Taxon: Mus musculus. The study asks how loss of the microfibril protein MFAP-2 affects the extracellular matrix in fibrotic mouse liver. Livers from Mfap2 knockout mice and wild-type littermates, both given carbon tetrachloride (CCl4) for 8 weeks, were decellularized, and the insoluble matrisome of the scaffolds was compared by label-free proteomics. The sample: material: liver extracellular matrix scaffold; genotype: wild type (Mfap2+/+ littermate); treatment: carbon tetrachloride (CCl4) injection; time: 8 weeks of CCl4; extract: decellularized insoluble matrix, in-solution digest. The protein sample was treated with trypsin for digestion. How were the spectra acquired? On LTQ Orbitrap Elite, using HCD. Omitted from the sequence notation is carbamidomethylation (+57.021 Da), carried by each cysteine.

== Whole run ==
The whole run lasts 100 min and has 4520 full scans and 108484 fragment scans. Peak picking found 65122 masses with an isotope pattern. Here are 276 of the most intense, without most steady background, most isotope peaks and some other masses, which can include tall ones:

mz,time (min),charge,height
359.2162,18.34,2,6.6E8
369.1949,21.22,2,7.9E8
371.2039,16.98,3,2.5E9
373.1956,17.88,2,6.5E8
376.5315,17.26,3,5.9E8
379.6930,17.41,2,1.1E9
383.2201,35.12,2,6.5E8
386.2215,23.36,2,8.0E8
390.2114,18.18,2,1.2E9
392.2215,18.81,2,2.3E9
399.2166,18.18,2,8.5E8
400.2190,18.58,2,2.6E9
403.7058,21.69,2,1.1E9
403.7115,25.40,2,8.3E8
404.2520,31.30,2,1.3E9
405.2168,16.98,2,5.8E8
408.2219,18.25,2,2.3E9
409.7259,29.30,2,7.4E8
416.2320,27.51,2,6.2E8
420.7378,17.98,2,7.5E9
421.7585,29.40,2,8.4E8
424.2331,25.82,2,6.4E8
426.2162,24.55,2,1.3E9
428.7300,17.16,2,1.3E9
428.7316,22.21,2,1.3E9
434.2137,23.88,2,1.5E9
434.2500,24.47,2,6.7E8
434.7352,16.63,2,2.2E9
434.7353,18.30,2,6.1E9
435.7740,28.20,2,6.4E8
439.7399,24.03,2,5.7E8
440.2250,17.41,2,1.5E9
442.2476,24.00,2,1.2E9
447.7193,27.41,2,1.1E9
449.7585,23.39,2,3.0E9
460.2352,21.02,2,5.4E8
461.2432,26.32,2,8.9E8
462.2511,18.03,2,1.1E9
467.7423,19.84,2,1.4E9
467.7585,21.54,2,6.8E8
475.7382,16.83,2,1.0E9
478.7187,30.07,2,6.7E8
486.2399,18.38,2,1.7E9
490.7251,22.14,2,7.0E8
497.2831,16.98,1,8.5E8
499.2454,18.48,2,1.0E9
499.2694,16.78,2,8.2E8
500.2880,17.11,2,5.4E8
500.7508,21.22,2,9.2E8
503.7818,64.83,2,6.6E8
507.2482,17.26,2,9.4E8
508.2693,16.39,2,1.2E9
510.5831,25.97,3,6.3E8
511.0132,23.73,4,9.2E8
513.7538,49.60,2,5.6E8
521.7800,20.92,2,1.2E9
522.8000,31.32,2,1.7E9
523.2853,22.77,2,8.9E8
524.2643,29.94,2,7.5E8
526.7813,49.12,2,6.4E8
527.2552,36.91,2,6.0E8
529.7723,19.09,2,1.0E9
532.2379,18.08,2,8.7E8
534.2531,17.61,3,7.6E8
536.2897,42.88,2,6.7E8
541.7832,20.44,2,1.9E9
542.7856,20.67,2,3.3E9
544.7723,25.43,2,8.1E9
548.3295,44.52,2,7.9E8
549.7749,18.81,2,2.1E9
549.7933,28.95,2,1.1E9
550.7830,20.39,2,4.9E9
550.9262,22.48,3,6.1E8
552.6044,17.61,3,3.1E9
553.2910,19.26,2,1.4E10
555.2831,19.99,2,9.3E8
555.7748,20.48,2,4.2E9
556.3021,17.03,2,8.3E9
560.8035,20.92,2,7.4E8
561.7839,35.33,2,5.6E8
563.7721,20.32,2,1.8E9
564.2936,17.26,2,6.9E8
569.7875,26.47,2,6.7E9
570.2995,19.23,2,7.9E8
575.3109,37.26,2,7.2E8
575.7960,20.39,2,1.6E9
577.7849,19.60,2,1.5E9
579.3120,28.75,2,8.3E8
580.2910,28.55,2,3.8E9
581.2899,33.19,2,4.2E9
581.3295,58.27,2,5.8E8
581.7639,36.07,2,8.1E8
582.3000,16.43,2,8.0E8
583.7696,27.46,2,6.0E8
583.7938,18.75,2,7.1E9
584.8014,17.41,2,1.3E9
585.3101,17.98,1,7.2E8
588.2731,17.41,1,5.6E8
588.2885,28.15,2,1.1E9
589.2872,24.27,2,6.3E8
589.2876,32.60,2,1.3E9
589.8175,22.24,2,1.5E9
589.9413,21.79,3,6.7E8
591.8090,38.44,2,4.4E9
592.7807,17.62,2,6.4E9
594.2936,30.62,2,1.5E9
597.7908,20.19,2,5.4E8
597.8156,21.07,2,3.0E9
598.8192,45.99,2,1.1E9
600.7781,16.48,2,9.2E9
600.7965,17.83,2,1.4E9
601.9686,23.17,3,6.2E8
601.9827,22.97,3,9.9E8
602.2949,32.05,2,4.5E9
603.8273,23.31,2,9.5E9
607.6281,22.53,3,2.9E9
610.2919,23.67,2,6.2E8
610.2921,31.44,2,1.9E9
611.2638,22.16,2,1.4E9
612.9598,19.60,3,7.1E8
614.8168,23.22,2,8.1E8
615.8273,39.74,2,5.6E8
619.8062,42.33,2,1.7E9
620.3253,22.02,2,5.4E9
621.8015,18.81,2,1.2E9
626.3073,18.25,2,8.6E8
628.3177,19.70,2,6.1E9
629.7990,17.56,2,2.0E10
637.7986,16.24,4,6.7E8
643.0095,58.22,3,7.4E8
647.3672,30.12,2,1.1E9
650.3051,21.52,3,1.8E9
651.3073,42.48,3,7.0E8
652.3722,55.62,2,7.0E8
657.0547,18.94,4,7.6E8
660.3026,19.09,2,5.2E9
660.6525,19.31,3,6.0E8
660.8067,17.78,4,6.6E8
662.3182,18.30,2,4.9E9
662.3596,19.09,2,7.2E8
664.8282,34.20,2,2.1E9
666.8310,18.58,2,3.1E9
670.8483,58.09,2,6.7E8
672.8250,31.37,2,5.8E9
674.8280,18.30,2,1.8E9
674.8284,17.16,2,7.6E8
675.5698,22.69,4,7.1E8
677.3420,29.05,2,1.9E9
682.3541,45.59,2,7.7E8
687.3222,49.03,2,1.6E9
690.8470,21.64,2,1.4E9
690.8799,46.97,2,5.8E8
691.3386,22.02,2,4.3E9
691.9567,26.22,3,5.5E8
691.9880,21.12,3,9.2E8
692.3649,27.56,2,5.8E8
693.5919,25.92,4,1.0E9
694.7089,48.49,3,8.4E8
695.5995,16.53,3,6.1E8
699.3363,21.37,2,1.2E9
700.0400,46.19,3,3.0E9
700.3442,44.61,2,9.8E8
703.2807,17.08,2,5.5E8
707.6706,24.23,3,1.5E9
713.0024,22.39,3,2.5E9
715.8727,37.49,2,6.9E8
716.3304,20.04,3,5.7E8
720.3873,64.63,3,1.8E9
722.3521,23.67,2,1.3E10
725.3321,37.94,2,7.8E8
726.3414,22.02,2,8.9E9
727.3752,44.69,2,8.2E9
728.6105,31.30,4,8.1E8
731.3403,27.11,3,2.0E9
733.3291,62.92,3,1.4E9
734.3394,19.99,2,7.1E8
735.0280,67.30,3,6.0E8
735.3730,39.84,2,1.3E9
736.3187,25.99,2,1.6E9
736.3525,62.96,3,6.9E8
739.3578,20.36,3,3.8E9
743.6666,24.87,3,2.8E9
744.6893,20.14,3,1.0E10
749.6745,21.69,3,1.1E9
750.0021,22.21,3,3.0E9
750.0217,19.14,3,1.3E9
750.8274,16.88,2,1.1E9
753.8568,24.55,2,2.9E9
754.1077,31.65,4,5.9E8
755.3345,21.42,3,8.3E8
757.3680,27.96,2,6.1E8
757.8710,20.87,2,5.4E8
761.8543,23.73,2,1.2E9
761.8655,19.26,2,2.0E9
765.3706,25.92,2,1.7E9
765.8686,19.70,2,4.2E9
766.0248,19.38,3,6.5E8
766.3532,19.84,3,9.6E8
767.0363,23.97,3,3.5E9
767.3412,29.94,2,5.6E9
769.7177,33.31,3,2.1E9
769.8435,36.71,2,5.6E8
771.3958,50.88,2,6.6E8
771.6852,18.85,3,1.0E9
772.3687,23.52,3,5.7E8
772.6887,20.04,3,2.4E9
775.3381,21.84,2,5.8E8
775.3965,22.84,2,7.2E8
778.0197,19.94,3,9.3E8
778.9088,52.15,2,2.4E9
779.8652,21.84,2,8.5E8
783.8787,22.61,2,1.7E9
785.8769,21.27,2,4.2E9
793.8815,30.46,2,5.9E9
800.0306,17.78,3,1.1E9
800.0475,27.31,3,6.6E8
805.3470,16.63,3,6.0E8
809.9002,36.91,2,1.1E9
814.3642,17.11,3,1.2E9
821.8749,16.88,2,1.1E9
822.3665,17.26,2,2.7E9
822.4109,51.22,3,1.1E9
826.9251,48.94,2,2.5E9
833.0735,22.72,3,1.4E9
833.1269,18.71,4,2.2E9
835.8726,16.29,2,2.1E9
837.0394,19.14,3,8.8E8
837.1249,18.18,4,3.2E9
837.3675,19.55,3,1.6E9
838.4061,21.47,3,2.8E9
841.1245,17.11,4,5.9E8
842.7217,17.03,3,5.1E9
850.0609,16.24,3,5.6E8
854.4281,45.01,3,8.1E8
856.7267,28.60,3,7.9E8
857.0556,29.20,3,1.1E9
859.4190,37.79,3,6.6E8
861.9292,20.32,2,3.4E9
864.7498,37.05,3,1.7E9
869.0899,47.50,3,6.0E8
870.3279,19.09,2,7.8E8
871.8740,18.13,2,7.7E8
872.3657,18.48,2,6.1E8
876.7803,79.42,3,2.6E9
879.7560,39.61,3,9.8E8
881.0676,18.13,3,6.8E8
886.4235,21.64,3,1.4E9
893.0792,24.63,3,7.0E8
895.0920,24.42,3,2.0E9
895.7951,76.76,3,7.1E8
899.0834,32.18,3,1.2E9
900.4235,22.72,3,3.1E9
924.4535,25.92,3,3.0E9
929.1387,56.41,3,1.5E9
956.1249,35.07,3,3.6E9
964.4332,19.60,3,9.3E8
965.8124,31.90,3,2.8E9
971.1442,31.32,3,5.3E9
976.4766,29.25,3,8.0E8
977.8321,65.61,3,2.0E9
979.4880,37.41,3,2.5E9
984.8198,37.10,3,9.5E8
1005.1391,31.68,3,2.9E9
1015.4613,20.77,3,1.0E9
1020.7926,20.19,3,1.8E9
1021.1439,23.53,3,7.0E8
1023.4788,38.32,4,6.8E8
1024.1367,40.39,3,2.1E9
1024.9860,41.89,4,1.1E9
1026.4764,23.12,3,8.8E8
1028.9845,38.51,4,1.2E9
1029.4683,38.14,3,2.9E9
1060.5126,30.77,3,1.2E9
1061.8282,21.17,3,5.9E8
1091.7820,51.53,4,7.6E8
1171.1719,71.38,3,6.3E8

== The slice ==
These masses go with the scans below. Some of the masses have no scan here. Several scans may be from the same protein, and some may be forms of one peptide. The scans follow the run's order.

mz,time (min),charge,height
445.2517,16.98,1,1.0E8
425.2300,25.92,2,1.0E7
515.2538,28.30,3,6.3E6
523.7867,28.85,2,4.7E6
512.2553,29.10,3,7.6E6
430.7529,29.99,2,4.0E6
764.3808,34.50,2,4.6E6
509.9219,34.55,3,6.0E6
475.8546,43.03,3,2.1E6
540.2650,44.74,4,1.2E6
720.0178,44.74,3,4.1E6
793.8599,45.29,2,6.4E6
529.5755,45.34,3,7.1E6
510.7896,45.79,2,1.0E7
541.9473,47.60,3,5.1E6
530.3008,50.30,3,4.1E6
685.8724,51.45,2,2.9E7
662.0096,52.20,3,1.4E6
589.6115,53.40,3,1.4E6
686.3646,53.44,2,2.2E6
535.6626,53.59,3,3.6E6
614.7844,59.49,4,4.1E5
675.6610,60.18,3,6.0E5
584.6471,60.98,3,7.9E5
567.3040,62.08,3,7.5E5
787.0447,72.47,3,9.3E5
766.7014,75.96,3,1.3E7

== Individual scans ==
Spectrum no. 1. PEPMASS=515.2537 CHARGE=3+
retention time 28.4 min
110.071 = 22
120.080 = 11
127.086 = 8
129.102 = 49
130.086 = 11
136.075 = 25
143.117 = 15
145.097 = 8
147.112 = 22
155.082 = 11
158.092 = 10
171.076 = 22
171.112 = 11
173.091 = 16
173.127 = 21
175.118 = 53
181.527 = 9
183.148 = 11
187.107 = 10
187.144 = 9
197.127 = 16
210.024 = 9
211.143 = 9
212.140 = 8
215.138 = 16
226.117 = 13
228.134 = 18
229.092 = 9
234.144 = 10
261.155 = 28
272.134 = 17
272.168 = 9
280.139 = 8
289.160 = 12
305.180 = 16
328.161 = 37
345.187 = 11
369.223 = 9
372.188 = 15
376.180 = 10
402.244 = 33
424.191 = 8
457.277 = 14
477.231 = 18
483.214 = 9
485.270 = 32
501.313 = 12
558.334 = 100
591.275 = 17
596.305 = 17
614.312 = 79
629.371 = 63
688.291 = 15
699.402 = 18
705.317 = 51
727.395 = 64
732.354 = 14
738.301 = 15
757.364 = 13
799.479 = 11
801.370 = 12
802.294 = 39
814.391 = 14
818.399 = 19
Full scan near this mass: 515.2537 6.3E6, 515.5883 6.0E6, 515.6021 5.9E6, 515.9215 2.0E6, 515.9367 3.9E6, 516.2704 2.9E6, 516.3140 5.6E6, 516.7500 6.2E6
Annotated peaks:
y5: 558.334
y6: 629.371
y1: 175.118
b8: 802.294
y3: 402.244
imm(H): 110.071
internal-AGV: 228.134
y2-NH3: 272.134
b8-CH4SO: 738.301
y4: 501.313
y2: 289.160
y8: 799.479
y1-NH3: 158.092
b3: 280.139
Rank 1: AAHM(+15.99)CSAGLAGVINR
Confidence: very strong, 99%
Probable second peptide in the scan: KGGEIEILNNTDNK/3 at m/z 515.60, with y1 147.112, y2 261.155, b4 372.188, y3 376.180, y4 477.231, b5 485.270, y5 591.275, b6 614.312, y6 705.317, b7 727.395, y7 818.399

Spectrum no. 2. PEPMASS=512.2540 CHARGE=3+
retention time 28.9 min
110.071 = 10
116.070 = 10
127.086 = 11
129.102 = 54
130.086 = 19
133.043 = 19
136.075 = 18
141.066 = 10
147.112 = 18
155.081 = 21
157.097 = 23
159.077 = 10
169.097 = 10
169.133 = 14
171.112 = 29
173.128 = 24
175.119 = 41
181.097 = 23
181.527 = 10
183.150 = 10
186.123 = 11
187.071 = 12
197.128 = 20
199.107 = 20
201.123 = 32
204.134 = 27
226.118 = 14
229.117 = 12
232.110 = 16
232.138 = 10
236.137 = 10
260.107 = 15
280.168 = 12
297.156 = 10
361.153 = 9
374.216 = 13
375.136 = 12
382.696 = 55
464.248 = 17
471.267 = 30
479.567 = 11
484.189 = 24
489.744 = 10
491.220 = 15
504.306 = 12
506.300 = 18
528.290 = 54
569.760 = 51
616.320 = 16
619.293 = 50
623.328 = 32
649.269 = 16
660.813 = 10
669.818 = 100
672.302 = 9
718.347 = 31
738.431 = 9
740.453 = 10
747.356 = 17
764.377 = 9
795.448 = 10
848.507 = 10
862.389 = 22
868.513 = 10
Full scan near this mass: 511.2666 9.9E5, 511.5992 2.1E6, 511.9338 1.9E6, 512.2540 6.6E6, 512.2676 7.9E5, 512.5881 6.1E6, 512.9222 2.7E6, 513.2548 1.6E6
Annotated peaks:
y11²⁺: 669.818
y6²⁺: 382.696
y9²⁺: 569.760
y10²⁺: 619.293
y1: 175.119
internal-TV: 201.123
y12²⁺: 718.347
internal-PT-CO: 171.112
internal-TV-CO: 173.128
internal-PT-H2O: 181.097
y7-NH3: 862.389
internal-PT: 199.107
b2: 197.128
imm(C(cam)): 133.043
y6-NH3: 747.356
y5-NH3: 616.320
internal-VC-CO: 232.110
internal-VC: 260.107
a2: 169.133
b3-H2O: 280.168
internal-CVD: 375.136
y11-H2O²⁺: 660.813
y8²⁺: 489.744
y6: 764.377
internal-TVC: 361.153
b12-NH3²⁺: 672.302
Rank 1: VPTVCVDMSTNRR
Confidence: very strong, 99%
Probable second peptide in the scan: GETGPAGPAGPIGPAGAR/3 at m/z 511.60, with b2 187.071, y4 374.216, y5 471.267, y6 528.290, y8 738.431, y9 795.448

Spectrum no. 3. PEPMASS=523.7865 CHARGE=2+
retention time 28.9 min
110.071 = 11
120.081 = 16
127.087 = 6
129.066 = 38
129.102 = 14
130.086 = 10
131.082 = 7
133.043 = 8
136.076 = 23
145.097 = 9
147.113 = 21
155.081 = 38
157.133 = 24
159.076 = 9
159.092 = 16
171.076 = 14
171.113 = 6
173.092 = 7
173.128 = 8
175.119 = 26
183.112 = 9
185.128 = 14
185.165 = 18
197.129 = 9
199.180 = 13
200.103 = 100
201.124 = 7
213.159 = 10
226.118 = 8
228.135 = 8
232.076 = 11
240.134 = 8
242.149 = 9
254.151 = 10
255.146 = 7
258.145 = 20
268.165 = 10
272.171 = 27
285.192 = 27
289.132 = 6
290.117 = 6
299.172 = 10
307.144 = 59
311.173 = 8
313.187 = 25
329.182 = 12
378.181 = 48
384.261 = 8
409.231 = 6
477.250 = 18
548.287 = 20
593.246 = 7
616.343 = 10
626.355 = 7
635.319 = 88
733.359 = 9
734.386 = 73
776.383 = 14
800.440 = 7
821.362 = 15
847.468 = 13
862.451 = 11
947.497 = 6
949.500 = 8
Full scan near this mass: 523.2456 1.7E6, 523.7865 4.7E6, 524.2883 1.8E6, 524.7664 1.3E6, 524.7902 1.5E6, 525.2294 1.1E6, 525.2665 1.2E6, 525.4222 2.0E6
Annotated peaks:
b3: 200.103
y6: 635.319
y7: 734.386
y2: 307.144
y3: 378.181
b2: 129.066
a4: 285.192
b4: 313.187
internal-AL-CO: 157.133
y1: 147.113
y5: 548.287
internal-VSA: 258.145
y4: 477.250
internal-LV-CO: 185.165
internal-AL: 185.128
y1-H2O: 129.102
y8: 847.468
internal-SAVA: 329.182
internal-AC: 232.076
internal-LV: 213.159
y1-NH3: 130.086
internal-AVA: 242.149
internal-SA: 159.076
imm(C(cam)): 133.043
internal-VSA-H2O: 240.134
internal-SA-CO: 131.082
y2-H2O: 289.132
internal-AV: 171.113
y2-NH3: 290.117
Rank 1: GAALVSAVACK
Confidence: very strong, 99%

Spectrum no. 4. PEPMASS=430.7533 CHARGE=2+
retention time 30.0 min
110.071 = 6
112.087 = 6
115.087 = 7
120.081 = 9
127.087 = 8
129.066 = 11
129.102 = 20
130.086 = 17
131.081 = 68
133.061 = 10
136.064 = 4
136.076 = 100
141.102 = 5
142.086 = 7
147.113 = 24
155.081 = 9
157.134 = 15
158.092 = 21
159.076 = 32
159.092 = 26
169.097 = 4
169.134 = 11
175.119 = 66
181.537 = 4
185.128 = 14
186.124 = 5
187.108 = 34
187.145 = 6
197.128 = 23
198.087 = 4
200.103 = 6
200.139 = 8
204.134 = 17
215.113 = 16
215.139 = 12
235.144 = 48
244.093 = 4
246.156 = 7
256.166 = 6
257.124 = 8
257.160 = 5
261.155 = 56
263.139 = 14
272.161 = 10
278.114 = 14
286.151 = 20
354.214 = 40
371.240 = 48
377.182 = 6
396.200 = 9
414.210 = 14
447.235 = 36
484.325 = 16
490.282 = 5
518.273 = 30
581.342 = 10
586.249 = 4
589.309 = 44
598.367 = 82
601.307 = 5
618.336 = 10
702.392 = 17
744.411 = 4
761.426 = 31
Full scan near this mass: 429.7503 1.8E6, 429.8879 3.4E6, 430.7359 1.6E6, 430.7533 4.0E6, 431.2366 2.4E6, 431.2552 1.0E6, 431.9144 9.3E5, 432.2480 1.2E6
Annotated peaks:
imm(Y): 136.076
y5: 598.367
y1: 175.119
a2: 235.144
y3: 371.240
y3-NH3: 354.214
y6: 761.426
y1-NH3: 158.092
y4: 484.325
b2: 263.139
y5-NH3: 581.342
b3: 377.182
imm(R-NH3): 112.087
y2-NH3: 257.160
y6-NH3: 744.411
Rank 1: VYNIPVR
Confidence: very strong, 99%

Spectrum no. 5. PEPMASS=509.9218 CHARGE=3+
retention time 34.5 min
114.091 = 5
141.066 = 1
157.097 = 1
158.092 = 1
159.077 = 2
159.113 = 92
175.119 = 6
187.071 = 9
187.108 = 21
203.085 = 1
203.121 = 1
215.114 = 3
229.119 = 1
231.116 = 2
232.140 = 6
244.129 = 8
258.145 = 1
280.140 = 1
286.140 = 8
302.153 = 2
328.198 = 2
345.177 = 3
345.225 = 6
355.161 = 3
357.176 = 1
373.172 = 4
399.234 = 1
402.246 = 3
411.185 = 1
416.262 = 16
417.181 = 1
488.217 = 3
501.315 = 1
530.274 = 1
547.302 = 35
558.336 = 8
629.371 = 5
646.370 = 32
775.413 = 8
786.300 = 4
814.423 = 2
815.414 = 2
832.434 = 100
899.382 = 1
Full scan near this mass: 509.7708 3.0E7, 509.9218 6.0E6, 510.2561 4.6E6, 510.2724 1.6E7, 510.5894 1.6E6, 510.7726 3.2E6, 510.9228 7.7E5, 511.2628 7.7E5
Against scan 1, this peptide measures about 16.00 Da lighter. The peaks in common include that scan's b3, y1, y3, y4, y5 and y6. Shifted by that mass: that scan's b8 to 786.300.
Annotated peaks:
y5: 558.336
y1: 175.119
y6: 629.371
b8: 786.300
y3: 402.246
y1-NH3: 158.092
b9: 899.382
b3: 280.140
y4: 501.315
b4: 411.185
Rank 1: AAHMCSAGLAGVINR
Confidence: strong, 90%

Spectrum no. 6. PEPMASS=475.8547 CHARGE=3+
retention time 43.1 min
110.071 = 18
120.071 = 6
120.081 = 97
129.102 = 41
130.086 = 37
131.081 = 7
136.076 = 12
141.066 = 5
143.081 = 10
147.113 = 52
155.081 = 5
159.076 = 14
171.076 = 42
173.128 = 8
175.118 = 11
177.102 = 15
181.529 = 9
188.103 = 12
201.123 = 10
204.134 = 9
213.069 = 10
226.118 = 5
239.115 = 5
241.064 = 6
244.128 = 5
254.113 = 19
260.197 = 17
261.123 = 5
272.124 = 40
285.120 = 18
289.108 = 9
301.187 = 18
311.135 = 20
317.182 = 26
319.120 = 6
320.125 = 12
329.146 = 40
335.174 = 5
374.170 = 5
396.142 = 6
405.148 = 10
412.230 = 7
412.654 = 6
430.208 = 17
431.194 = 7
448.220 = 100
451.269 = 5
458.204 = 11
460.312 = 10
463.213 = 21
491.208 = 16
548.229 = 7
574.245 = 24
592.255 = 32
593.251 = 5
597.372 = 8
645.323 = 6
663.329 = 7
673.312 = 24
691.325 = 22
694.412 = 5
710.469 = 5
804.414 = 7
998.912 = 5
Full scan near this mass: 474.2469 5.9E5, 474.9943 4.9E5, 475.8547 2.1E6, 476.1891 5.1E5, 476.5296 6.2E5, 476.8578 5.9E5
Annotated peaks: -
Rank 1: unknown

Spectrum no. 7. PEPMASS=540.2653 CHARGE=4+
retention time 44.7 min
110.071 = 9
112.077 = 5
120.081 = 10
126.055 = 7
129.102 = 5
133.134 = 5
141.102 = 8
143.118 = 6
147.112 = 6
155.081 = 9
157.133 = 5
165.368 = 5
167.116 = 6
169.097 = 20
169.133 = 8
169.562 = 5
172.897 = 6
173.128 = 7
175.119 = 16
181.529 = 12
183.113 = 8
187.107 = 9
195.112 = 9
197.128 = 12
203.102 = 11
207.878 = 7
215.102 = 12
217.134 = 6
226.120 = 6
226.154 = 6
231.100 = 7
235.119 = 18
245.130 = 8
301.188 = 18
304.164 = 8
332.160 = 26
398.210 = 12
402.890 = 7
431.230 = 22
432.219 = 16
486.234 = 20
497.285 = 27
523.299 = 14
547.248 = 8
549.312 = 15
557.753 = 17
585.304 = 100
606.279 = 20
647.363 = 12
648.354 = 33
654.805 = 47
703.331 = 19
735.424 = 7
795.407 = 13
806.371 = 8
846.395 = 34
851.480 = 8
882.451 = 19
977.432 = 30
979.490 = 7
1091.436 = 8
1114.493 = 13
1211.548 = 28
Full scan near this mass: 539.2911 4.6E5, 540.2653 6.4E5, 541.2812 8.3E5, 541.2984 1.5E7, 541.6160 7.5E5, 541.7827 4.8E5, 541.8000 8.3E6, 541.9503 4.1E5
Annotated peaks:
b6: 585.304
y11²⁺: 654.805
y7: 846.395
y8: 977.432
y10: 1211.548
internal-PFS: 332.160
b4: 431.230
internal-PA: 169.097
y10²⁺: 606.279
internal-PFSPG: 486.234
y12²⁺: 703.331
internal-PH: 235.119
y9²⁺: 557.753
y3: 432.219
y1: 175.119
y9: 1114.493
b2: 197.128
imm(F): 120.081
imm(H): 110.071
internal-PP: 195.112
internal-PG: 155.081
y2: 304.164
internal-PF: 245.130
a2: 169.133
y4: 547.248
internal-PA-CO: 141.102
internal-GPA: 226.120
internal-PF-CO: 217.134
internal-PP-CO: 167.116
Rank 1: VPFSPGPAPPPHMGELDQER
Confidence: very strong, 99%

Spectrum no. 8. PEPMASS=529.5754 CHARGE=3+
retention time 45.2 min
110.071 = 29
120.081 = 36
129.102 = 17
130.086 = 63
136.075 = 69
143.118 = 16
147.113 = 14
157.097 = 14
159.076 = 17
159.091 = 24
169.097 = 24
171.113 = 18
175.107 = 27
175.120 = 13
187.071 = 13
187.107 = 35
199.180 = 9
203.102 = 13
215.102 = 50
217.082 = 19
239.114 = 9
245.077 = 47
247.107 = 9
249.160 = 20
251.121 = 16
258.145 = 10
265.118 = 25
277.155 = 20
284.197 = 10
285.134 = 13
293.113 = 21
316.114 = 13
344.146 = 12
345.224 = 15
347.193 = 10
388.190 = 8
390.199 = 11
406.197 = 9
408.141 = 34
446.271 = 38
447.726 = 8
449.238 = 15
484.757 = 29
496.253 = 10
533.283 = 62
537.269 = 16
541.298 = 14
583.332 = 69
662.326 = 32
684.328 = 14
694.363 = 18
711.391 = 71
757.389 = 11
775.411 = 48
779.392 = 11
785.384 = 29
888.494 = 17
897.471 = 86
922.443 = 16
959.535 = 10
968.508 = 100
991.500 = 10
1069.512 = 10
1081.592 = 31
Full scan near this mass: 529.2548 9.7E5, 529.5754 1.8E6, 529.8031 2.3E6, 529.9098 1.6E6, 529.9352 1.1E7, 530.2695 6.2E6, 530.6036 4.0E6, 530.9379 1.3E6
Annotated peaks:
y1-NH3: 130.086
imm(F): 120.081
imm(H): 110.071
y6: 785.384
a2: 175.107
y1-H2O: 129.102
y7: 922.443
y4: 537.269
y1: 147.113
b2: 203.102
y3: 390.199
y8: 1069.512
y2-H2O: 258.145
Rank 1: TTDAEFHTFFNEK
Confidence: very strong, 99%
Probable second peptide in the scan: VDEYLAWQHTGLR/3 at m/z 529.94, with y1 175.120, b2 215.102, b3 344.146, y3 345.224, y4 446.271, y5 583.332, y6 711.391, y7 897.471, y8 968.508, y9 1081.592

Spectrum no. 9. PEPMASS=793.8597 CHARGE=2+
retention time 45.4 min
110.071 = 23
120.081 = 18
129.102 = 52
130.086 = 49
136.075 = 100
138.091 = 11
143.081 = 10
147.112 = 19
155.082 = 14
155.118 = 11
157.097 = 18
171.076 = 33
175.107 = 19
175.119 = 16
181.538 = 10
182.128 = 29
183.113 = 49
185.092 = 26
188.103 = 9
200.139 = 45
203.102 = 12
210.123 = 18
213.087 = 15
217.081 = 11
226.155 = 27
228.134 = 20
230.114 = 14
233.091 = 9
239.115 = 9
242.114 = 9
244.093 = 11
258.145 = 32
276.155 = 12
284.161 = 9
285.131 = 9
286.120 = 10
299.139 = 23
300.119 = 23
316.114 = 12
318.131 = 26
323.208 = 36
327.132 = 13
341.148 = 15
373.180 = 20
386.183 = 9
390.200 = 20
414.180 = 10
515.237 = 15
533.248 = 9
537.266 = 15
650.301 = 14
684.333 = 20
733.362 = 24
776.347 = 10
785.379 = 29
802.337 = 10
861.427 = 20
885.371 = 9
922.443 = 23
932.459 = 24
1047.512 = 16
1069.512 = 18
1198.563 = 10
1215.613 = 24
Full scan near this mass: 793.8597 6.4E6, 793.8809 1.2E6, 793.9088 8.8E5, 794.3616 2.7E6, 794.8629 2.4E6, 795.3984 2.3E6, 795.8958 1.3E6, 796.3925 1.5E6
The same neutral mass as scan 8, in a different charge state and at about the same time. Shared peaks include that scan's b2, y1, y3, y4, y6, y7 and y8.
Annotated peaks:
y1-H2O: 129.102
y1-NH3: 130.086
y2-H2O: 258.145
y6: 785.379
b2-H2O: 185.092
b3: 318.131
imm(H): 110.071
b3-H2O: 300.119
y7: 922.443
y5: 684.333
y3: 390.200
y1: 147.112
a2: 175.107
imm(F): 120.081
y8: 1069.512
y4: 537.266
y2: 276.155
internal-DAE: 316.114
b2: 203.102
y9: 1198.563
internal-EFH: 414.180
b7: 802.337
internal-FHTF: 533.248
internal-FHT: 386.183
b8-H2O: 885.371
Rank 1: TTDAEFHTFFNEK
Confidence: very strong, 99%

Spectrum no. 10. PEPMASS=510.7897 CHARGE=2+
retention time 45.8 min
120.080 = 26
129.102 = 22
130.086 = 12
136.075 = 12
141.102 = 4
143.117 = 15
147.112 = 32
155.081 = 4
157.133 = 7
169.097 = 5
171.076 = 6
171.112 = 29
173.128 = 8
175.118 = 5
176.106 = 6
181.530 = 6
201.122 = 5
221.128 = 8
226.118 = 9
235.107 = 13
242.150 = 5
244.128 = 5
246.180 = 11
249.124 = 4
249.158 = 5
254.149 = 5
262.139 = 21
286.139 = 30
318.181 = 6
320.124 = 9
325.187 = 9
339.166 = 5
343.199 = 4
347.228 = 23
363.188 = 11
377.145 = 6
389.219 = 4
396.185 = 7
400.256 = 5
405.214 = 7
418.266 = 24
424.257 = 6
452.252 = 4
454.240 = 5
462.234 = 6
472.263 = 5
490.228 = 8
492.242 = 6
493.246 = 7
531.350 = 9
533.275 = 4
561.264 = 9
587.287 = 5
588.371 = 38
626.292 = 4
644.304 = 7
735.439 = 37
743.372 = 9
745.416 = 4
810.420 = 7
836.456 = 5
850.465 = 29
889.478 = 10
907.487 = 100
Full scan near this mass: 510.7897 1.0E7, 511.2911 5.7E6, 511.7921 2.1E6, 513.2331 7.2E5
Annotated peaks:
y9: 907.487
y6: 588.371
y7: 735.439
y1: 147.112
b3: 286.139
y8: 850.465
b2: 171.112
imm(F): 120.080
y4: 418.266
y3: 347.228
y1-H2O: 129.102
a2: 143.117
y1-NH3: 130.086
y2: 246.180
y9-H2O: 889.478
internal-GDF: 320.124
y5: 531.350
internal-TV-CO: 173.128
b5: 490.228
internal-FGL: 318.181
internal-GDFG: 377.145
a5: 462.234
y4-H2O: 400.256
internal-GLA: 242.150
internal-TV: 201.122
internal-FGLA: 389.219
internal-GLAT: 343.199
Rank 1: IGDFGLATVK
Confidence: very strong, 99%

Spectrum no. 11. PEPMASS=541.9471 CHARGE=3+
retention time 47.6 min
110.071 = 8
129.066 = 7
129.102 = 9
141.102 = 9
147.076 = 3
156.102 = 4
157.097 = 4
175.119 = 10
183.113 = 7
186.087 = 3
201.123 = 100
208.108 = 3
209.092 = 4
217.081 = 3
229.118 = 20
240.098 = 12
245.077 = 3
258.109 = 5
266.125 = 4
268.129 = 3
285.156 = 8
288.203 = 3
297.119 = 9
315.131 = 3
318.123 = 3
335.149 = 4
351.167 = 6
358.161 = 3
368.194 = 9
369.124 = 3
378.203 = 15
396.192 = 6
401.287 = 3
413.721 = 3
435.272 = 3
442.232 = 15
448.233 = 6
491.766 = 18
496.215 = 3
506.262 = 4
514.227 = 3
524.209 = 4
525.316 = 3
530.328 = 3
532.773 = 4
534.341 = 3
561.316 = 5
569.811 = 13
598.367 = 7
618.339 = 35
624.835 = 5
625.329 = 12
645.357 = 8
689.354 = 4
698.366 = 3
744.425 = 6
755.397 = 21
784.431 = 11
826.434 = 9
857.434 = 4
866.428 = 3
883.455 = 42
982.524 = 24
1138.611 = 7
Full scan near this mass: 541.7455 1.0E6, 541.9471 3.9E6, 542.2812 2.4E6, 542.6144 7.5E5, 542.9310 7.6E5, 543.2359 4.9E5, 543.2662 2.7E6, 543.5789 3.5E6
Annotated peaks:
a2: 201.123
y8: 883.455
y5: 618.339
y9: 982.524
y6: 755.397
b2: 229.118
y9²⁺: 491.766
y6²⁺: 378.203
y8²⁺: 442.232
y11²⁺: 569.811
y12-NH3²⁺: 625.329
internal-EQ-H2O: 240.098
y1: 175.119
internal-EQG-H2O: 297.119
internal-GV-CO: 129.102
y7: 826.434
internal-QGV: 285.156
imm(H): 110.071
internal-GA: 129.066
y11: 1138.611
y3: 448.233
y4: 561.316
internal-EQ: 258.109
internal-GV: 157.097
y2: 335.149
internal-GAH: 266.125
y13-H2O²⁺: 689.354
b3: 358.161
internal-EQG: 315.131
y7²⁺: 413.721
y13²⁺: 698.366
y8-NH3: 866.428
internal-QG: 186.087
y2-NH3: 318.123
Rank 1: DLEQGVVGAHGLLCR
Confidence: very strong, 99%

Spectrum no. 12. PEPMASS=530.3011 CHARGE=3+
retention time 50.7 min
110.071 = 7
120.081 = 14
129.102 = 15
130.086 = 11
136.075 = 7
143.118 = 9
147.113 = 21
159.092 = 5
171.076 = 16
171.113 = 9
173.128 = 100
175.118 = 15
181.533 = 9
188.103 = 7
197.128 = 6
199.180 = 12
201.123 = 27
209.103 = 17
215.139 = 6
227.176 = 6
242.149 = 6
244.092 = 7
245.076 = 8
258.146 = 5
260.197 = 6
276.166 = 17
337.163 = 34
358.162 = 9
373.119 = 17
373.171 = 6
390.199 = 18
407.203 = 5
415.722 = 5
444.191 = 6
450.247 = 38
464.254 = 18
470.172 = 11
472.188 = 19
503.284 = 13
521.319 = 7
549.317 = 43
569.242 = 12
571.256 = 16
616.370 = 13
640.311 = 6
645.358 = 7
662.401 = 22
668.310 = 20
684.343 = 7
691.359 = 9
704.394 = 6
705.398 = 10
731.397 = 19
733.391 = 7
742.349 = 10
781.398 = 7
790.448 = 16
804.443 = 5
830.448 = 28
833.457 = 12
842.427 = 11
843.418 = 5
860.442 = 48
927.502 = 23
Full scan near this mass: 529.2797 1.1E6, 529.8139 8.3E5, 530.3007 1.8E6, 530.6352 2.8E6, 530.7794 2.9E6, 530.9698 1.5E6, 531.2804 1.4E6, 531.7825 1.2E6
Annotated peaks:
b5: 549.317
b4: 450.247
b3: 337.163
y7: 830.448
y8: 927.502
b6: 662.401
y1: 147.113
internal-PPCDVV: 668.310
internal-PCDV: 472.188
y8²⁺: 464.254
internal-PCD: 373.119
b2: 209.103
internal-PCDVV: 571.256
y1-H2O: 129.102
internal-PPCDV: 569.242
y1-NH3: 130.086
internal-PPCD: 470.172
imm(H): 110.071
a5: 521.319
internal-PCDVVI: 684.343
y6: 733.391
y2: 260.197
y7²⁺: 415.722
Rank 1: AHQLVLPPCDVVIK
Confidence: very strong, 99%
Probable second peptide in the scan: SLEDLLNEK/2 at m/z 530.78, with b2 201.123, y3 390.199, y4 503.284, y5 616.370, y6 731.397, y7 860.442

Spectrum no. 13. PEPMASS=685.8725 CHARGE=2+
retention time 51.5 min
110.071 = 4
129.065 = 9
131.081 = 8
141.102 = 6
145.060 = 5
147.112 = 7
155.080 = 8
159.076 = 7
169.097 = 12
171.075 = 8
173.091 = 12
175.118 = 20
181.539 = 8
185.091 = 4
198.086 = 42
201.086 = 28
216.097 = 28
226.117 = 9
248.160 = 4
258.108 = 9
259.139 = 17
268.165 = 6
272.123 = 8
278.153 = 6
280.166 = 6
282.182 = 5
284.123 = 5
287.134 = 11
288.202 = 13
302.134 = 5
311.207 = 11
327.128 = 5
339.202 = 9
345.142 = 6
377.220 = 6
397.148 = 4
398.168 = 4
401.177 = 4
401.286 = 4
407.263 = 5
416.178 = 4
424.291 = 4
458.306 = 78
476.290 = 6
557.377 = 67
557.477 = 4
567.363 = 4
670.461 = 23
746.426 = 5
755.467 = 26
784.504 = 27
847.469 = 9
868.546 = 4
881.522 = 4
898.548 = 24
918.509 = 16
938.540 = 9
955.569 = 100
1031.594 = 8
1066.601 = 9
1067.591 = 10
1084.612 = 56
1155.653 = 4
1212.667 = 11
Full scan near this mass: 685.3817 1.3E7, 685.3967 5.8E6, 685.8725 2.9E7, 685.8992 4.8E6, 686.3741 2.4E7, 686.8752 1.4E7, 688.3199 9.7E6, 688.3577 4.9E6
Annotated peaks:
y9: 955.569
y4: 458.306
y5: 557.377
y10: 1084.612
b3-H2O: 198.086
internal-AE: 201.086
b3: 216.097
y7: 784.504
y8: 898.548
y6: 670.461
y1: 175.118
a4: 259.139
y2: 288.202
internal-AE-CO: 173.091
b4: 287.134
y12: 1212.667
y10-NH3: 1067.591
internal-GA: 129.065
y9-NH3: 938.540
y10-H2O: 1066.601
internal-GAE: 258.108
a2: 131.081
b2: 159.076
internal-SGAE: 345.142
internal-SG: 145.060
b5-H2O: 398.168
y3: 401.286
y11: 1155.653
y8-NH3: 881.522
b5: 416.178
Rank 1: ASGAEGNNIVGLLR
Confidence: very strong, 99%
Probable second peptide in the scan: LGPALATGNVVVMK/2 at m/z 685.40, with y1 147.112, b3 268.165, y2 278.153, b4 339.202, y3 377.220, y4 476.290, y7 746.426, y8 847.469, y9 918.509, y10 1031.594

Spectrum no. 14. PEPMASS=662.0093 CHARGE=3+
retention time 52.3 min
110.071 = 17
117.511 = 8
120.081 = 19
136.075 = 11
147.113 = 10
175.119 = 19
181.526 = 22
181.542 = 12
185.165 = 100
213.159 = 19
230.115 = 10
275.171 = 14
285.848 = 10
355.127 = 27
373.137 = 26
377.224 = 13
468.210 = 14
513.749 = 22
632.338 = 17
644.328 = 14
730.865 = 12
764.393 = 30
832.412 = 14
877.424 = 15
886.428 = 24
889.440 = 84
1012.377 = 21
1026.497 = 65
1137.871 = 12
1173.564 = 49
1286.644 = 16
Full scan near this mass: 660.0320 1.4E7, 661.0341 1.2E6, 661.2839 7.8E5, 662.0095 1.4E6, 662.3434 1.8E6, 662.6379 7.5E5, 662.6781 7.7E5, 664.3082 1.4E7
Annotated peaks:
a2: 185.165
y8: 889.440
y9: 1026.497
y10: 1173.564
internal-EEN: 373.137
y15²⁺: 886.428
y9²⁺: 513.749
imm(F): 120.081
b2: 213.159
y1: 175.119
imm(H): 110.071
y5: 632.338
y11: 1286.644
y15-H2O²⁺: 877.424
y7: 832.412
Rank 1: LVEENLLFHGEASEQLR
Confidence: very strong, 99%

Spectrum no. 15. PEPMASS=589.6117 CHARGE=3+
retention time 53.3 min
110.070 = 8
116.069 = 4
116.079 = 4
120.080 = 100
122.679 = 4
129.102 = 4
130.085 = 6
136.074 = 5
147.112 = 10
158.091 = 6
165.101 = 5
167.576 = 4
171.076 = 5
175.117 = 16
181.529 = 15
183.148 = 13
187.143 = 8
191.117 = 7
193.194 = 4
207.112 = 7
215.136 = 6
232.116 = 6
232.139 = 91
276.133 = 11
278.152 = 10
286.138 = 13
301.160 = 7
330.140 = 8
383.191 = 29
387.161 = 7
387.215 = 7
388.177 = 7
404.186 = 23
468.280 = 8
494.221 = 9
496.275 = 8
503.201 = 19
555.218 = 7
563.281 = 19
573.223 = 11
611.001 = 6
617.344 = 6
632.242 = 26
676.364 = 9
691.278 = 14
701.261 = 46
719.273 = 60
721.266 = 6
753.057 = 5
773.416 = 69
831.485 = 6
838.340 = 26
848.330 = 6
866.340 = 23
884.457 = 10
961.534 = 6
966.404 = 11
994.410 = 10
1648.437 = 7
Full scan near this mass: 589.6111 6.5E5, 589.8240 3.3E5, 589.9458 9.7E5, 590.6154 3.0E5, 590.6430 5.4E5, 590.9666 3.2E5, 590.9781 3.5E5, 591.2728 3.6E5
Annotated peaks:
imm(F): 120.080
y7: 773.416
b6: 719.273
b6-H2O: 701.261
internal-PLGD: 383.191
b5: 632.242
b7: 866.340
b4: 503.201
y5: 563.281
a6: 691.278
internal-LGD: 286.138
internal-FQ: 276.133
a8: 966.404
y8-NH3: 884.457
y1: 147.112
b8: 994.410
y2: 278.152
y6: 676.364
internal-PLGDI: 496.275
y7²⁺: 387.215
b3: 388.177
b7-H2O: 848.330
y1-NH3: 130.085
y1-H2O: 129.102
Rank 1: RACDESFQPLGDIMK
Confidence: very strong, 99%

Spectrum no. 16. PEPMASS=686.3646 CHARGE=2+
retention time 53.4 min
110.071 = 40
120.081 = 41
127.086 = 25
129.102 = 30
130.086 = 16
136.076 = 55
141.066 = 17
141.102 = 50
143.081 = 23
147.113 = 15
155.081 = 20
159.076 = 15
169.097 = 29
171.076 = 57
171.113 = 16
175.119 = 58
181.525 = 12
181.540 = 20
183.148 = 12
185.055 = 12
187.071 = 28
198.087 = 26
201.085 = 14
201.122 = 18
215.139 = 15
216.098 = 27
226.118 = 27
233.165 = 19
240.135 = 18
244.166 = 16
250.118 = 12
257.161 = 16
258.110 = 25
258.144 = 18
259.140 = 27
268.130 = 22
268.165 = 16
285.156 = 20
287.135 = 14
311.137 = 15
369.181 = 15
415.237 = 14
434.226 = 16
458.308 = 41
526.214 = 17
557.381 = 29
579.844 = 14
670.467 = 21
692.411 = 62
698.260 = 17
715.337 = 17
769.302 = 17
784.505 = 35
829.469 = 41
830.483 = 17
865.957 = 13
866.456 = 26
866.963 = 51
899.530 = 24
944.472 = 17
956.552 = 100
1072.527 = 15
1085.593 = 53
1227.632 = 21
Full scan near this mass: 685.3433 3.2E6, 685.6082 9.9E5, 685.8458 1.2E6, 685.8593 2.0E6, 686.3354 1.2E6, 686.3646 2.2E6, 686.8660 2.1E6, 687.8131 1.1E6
Relative to scan 13, this peptide measures about 0.98 Da heavier. The peaks in common include that scan's b2, b3, b4, y1, y4, y5, y6 and y7. Moved by the same mass: scan 13's y8 to 899.530, y9 to 956.552, y10 to 1085.593.
Annotated peaks:
y9: 956.552
y1: 175.119
y10: 1085.593
y4: 458.308
y7: 784.505
y5: 557.381
a4: 259.140
b3: 216.098
b3-H2O: 198.087
internal-GAE: 258.110
y8: 899.530
y6: 670.467
b2-H2O: 141.066
b2: 159.076
b4: 287.135
Rank 1: ASGAEGN(+0.98)NIVGLLR
Confidence: strong, 95%

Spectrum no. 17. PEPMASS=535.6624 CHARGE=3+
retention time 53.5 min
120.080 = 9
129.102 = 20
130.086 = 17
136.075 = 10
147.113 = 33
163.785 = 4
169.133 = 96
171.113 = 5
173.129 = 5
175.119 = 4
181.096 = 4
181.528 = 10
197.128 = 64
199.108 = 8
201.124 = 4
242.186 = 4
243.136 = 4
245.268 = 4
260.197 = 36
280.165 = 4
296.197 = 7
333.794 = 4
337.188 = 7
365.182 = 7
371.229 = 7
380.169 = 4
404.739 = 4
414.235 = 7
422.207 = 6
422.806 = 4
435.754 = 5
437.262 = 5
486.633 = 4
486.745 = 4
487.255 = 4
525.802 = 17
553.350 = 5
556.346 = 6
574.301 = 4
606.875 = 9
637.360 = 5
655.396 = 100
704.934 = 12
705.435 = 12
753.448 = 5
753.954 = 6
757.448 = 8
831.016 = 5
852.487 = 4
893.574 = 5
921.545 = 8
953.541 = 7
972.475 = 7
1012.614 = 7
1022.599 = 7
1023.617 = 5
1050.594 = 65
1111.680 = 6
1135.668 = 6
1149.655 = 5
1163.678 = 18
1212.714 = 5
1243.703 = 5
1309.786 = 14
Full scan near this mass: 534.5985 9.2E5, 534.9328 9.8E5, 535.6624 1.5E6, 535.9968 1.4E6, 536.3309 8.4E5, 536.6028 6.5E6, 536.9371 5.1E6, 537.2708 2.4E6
Annotated peaks:
y12²⁺: 655.396
a2: 169.133
b2: 197.128
y2: 260.197
y1: 147.113
y1-H2O: 129.102
y1-NH3: 130.086
y12: 1309.786
y13²⁺ 13C: 705.435
y13²⁺: 704.934
y11²⁺: 606.875
internal-PT: 199.108
y7: 757.448
b3: 296.197
y9: 1012.614
y3-H2O: 371.229
y10: 1111.680
y14²⁺ 13C: 753.954
y10²⁺: 556.346
internal-TV-CO: 173.129
y11: 1212.714
internal-PT-CO: 171.113
y14²⁺: 753.448
internal-LE: 243.136
internal-TV: 201.124
y2-H2O: 242.186
internal-PT-H2O: 181.096
Rank 1: VPVPTVVRPSALELK
Confidence: very strong, 99%

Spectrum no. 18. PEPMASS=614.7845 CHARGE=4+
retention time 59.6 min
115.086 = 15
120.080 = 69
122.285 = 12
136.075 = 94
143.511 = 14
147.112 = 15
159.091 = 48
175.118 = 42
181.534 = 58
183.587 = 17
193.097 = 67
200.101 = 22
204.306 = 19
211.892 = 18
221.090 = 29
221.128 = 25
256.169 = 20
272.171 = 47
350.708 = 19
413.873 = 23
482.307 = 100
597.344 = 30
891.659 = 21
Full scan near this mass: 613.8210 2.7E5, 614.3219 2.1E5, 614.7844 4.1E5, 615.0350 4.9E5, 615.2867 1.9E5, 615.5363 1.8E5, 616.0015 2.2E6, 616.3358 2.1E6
Annotated peaks:
y4: 482.307
imm(W): 159.091
y2: 272.171
y1: 175.118
b7: 597.344
b3: 256.169
a2: 115.086
Rank 1: AALAQAADCEVEQWNSDDPIPR
Confidence: weak, 60%

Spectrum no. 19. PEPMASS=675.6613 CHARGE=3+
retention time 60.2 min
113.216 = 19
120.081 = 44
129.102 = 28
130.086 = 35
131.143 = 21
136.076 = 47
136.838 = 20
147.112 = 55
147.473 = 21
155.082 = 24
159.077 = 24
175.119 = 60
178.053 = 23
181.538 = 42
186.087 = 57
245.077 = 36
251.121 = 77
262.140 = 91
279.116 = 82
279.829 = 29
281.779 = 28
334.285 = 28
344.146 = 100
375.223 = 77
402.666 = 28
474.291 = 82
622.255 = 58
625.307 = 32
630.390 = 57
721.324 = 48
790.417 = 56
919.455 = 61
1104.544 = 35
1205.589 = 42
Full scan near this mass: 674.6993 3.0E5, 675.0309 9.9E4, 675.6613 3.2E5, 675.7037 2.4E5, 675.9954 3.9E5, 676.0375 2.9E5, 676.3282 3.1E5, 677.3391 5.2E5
Annotated peaks:
internal-VDE: 344.146
y2: 262.140
y4: 474.291
b2: 279.116
y3: 375.223
a2: 251.121
y8: 919.455
b5: 622.255
y6: 630.390
internal-GQ: 186.087
y7: 790.417
y1: 147.112
b6: 721.324
imm(F): 120.081
y11: 1205.589
internal-DE: 245.077
y10: 1104.544
y1-NH3: 130.086
y1-H2O: 129.102
internal-TG: 159.077
Rank 1: MFVDEVVTGQECGVVLDK
Confidence: very strong, 99%

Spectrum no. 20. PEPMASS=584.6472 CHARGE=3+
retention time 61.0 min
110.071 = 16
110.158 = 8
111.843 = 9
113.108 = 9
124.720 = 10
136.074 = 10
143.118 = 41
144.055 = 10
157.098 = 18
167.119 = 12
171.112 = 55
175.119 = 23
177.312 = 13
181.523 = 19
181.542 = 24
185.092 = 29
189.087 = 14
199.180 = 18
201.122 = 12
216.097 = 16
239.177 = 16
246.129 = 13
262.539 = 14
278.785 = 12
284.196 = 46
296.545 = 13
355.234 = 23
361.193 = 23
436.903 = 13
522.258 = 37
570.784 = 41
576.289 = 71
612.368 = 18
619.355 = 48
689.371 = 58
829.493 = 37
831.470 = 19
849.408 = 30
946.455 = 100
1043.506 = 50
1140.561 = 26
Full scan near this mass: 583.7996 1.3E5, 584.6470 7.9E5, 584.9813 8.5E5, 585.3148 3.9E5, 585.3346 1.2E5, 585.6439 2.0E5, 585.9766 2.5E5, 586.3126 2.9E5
Annotated peaks:
y7: 946.455
y4: 576.289
y5: 689.371
b2: 171.112
y8: 1043.506
b3: 284.196
a2: 143.118
y9²⁺: 570.784
y8²⁺: 522.258
y6: 849.408
internal-SP: 185.092
y9: 1140.561
y1: 175.119
internal-LLQ: 355.234
internal-SP-CO: 157.098
b6: 612.368
internal-QS: 216.097
internal-IS: 201.122
Rank 1: AVLLQSPPPCISQWR
Confidence: very strong, 99%

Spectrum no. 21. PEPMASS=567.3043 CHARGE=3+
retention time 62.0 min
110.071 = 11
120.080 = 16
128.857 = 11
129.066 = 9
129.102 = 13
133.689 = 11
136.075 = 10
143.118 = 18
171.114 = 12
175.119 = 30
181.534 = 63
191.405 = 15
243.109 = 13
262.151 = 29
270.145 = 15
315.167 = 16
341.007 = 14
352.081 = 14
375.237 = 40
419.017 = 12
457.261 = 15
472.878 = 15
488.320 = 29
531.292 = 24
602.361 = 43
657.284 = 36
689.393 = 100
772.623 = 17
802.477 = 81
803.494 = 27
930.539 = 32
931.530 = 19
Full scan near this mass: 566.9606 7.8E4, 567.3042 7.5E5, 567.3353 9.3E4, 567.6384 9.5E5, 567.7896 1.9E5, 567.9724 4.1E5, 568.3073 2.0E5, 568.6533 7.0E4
Annotated peaks:
y6: 689.393
y7: 802.477
y5: 602.361
y3: 375.237
b6: 657.284
y8: 930.539
y1: 175.119
y2: 262.151
y4: 488.320
a2: 143.118
internal-LSN: 315.167
y8-NH3²⁺: 457.261
internal-NQ: 243.109
b2: 171.114
Rank 1: VADNQELQLSNLLSR
Confidence: very strong, 99%

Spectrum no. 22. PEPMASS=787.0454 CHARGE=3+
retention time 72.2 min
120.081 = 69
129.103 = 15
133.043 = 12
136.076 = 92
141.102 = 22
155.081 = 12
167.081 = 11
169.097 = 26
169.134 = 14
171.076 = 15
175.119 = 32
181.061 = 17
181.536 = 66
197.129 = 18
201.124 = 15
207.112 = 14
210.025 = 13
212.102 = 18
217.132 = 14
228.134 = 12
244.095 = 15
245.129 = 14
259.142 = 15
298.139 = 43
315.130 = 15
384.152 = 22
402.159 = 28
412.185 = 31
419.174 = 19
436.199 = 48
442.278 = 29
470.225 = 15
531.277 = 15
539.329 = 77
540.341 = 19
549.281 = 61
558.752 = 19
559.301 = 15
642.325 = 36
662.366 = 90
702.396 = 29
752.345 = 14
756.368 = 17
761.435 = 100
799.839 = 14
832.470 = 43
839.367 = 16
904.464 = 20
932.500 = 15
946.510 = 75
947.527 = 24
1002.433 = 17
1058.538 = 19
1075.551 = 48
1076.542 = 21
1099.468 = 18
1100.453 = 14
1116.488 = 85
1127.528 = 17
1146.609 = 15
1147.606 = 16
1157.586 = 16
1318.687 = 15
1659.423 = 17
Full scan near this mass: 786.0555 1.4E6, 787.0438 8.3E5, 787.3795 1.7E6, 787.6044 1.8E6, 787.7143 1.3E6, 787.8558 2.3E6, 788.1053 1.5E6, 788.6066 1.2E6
Annotated peaks:
y6: 761.435
imm(Y): 136.076
y5: 662.366
b9: 1116.488
y8: 946.510
imm(F): 120.081
y4: 549.281
y9: 1075.551
y3: 436.199
internal-PAE: 298.139
y7: 832.470
y1: 175.119
internal-NPAE: 412.185
internal-PA: 169.097
internal-PA-CO: 141.102
y3-NH3: 419.174
y9-NH3: 1058.538
b9-NH3: 1099.468
internal-PV: 197.129
internal-NP: 212.102
b8: 1002.433
b7: 839.367
y10 13C: 1147.606
y2-NH3: 259.142
internal-AEN: 315.130
internal-EN: 244.095
y4-H2O: 531.277
y10: 1146.609
b2: 245.129
internal-PV-CO: 169.134
a2: 217.132
b6: 752.345
imm(C(cam)): 133.043
Rank 1: FPVFNM(+15.99)SYNPAENAVLLCTR
Confidence: very strong, 99%

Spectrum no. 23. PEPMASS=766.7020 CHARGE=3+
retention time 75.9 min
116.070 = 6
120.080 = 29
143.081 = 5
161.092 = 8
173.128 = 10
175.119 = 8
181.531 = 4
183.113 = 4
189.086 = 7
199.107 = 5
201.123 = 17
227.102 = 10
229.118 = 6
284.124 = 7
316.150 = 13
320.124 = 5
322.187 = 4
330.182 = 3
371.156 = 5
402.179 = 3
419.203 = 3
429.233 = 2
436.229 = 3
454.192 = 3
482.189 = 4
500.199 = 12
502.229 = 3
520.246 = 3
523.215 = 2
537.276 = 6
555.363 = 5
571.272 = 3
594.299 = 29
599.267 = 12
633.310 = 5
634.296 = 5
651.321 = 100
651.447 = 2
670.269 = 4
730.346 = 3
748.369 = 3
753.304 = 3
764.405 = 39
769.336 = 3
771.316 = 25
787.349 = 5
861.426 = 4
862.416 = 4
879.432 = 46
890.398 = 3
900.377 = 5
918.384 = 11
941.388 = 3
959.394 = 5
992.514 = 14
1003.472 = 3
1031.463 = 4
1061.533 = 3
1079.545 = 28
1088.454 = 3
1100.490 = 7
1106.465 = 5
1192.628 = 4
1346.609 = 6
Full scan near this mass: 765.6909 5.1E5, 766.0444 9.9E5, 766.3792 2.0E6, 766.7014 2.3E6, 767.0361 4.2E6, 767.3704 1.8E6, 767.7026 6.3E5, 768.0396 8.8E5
Annotated peaks:
y6: 651.321
y8: 879.432
y7: 764.405
imm(F): 120.080
y5: 594.299
y10: 1079.545
internal-LS: 201.123
y9: 992.514
internal-SEV: 316.150
internal-PEGSE: 500.199
internal-PEGSEV: 599.267
internal-LS-CO: 173.128
internal-PE: 227.102
y1: 175.119
a2: 161.092
b2: 189.086
internal-PEG: 284.124
y4: 537.276
internal-EV: 229.118
y6-H2O: 633.310
b11: 1106.465
b8: 787.349
b10: 959.394
internal-TP: 199.107
internal-PEGS: 371.156
internal-GDF: 320.124
y6-NH3: 634.296
y2: 322.187
y8-H2O: 861.426
internal-LS-H2O: 183.113
y11: 1192.628
b7-H2O: 670.269
y3-NH3: 419.203
y10-H2O: 1061.533
y3: 436.229
b8-H2O: 769.336
y4-NH3: 520.246
b11-H2O: 1088.454
b10-H2O: 941.388
b5-H2O: 454.192
internal-LSLD: 429.233
Rank 1: STPEGSEVGDFLSLDLGGTNFR
Confidence: very strong, 99%

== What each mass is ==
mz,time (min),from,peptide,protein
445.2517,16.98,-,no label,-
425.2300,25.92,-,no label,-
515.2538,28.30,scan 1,AAHM(+15.99)CSAGLAGVINR,Gck
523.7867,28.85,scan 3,GAALVSAVACK,Gck
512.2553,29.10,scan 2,VPTVCVDMSTNRR,Araf
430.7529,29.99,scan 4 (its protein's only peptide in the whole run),VYNIPVR,Blnk (rests on one peptide)
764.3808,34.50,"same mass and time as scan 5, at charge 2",AAHMCSAGLAGVINR,Gck
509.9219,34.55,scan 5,AAHMCSAGLAGVINR,Gck
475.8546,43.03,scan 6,no label,-
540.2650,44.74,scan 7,VPFSPGPAPPPHMGELDQER,Gigyf2
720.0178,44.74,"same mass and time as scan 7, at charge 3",VPFSPGPAPPPHMGELDQER,Gigyf2
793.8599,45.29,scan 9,TTDAEFHTFFNEK,F2
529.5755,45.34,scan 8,TTDAEFHTFFNEK,F2
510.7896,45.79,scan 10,IGDFGLATVK,Araf (or a close relative)
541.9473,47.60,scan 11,DLEQGVVGAHGLLCR,Grhpr
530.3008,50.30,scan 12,AHQLVLPPCDVVIK,FAM120A (or a close relative)
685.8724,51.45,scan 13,ASGAEGNNIVGLLR,Gck
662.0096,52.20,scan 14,LVEENLLFHGEASEQLR,Gck
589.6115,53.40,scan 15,RACDESFQPLGDIMK,Gigyf2
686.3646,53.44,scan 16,ASGAEGN(+0.98)NIVGLLR,Gck
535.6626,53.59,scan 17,VPVPTVVRPSALELK,Fmnl1
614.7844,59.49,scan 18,AALAQAADCEVEQWNSDDPIPR (uncertain),"Grhpr, if the peptide is right"
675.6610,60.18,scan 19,MFVDEVVTGQECGVVLDK,Aars1
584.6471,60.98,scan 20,AVLLQSPPPCISQWR,Cmpk2
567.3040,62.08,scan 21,VADNQELQLSNLLSR,Smg6
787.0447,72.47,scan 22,FPVFNM(+15.99)SYNPAENAVLLCTR,Copa
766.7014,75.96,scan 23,STPEGSEVGDFLSLDLGGTNFR,Gck

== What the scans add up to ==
- Scans 1, 3, 5, 13, 14, 16 and 23: 5 peptides of Hexokinase-4 (Gck, P52792). These scans cover residues 64-85, 173-186, 309-325, 378-392 and 448-458 of its 465 residues.
- Scans 2 and 10: 2 peptides of Serine/threonine-protein kinase A-Raf (Araf, P04627). These scans cover residues 140-152 and 443-452 of its 604 residues. 1 of the peptides could also come from a close relative.
- Scans 7 and 15: 2 peptides of GRB10-interacting GYF protein 2 (Gigyf2, Q6Y7W8). These scans cover residues 572-586 and 591-610 of its 1291 residues.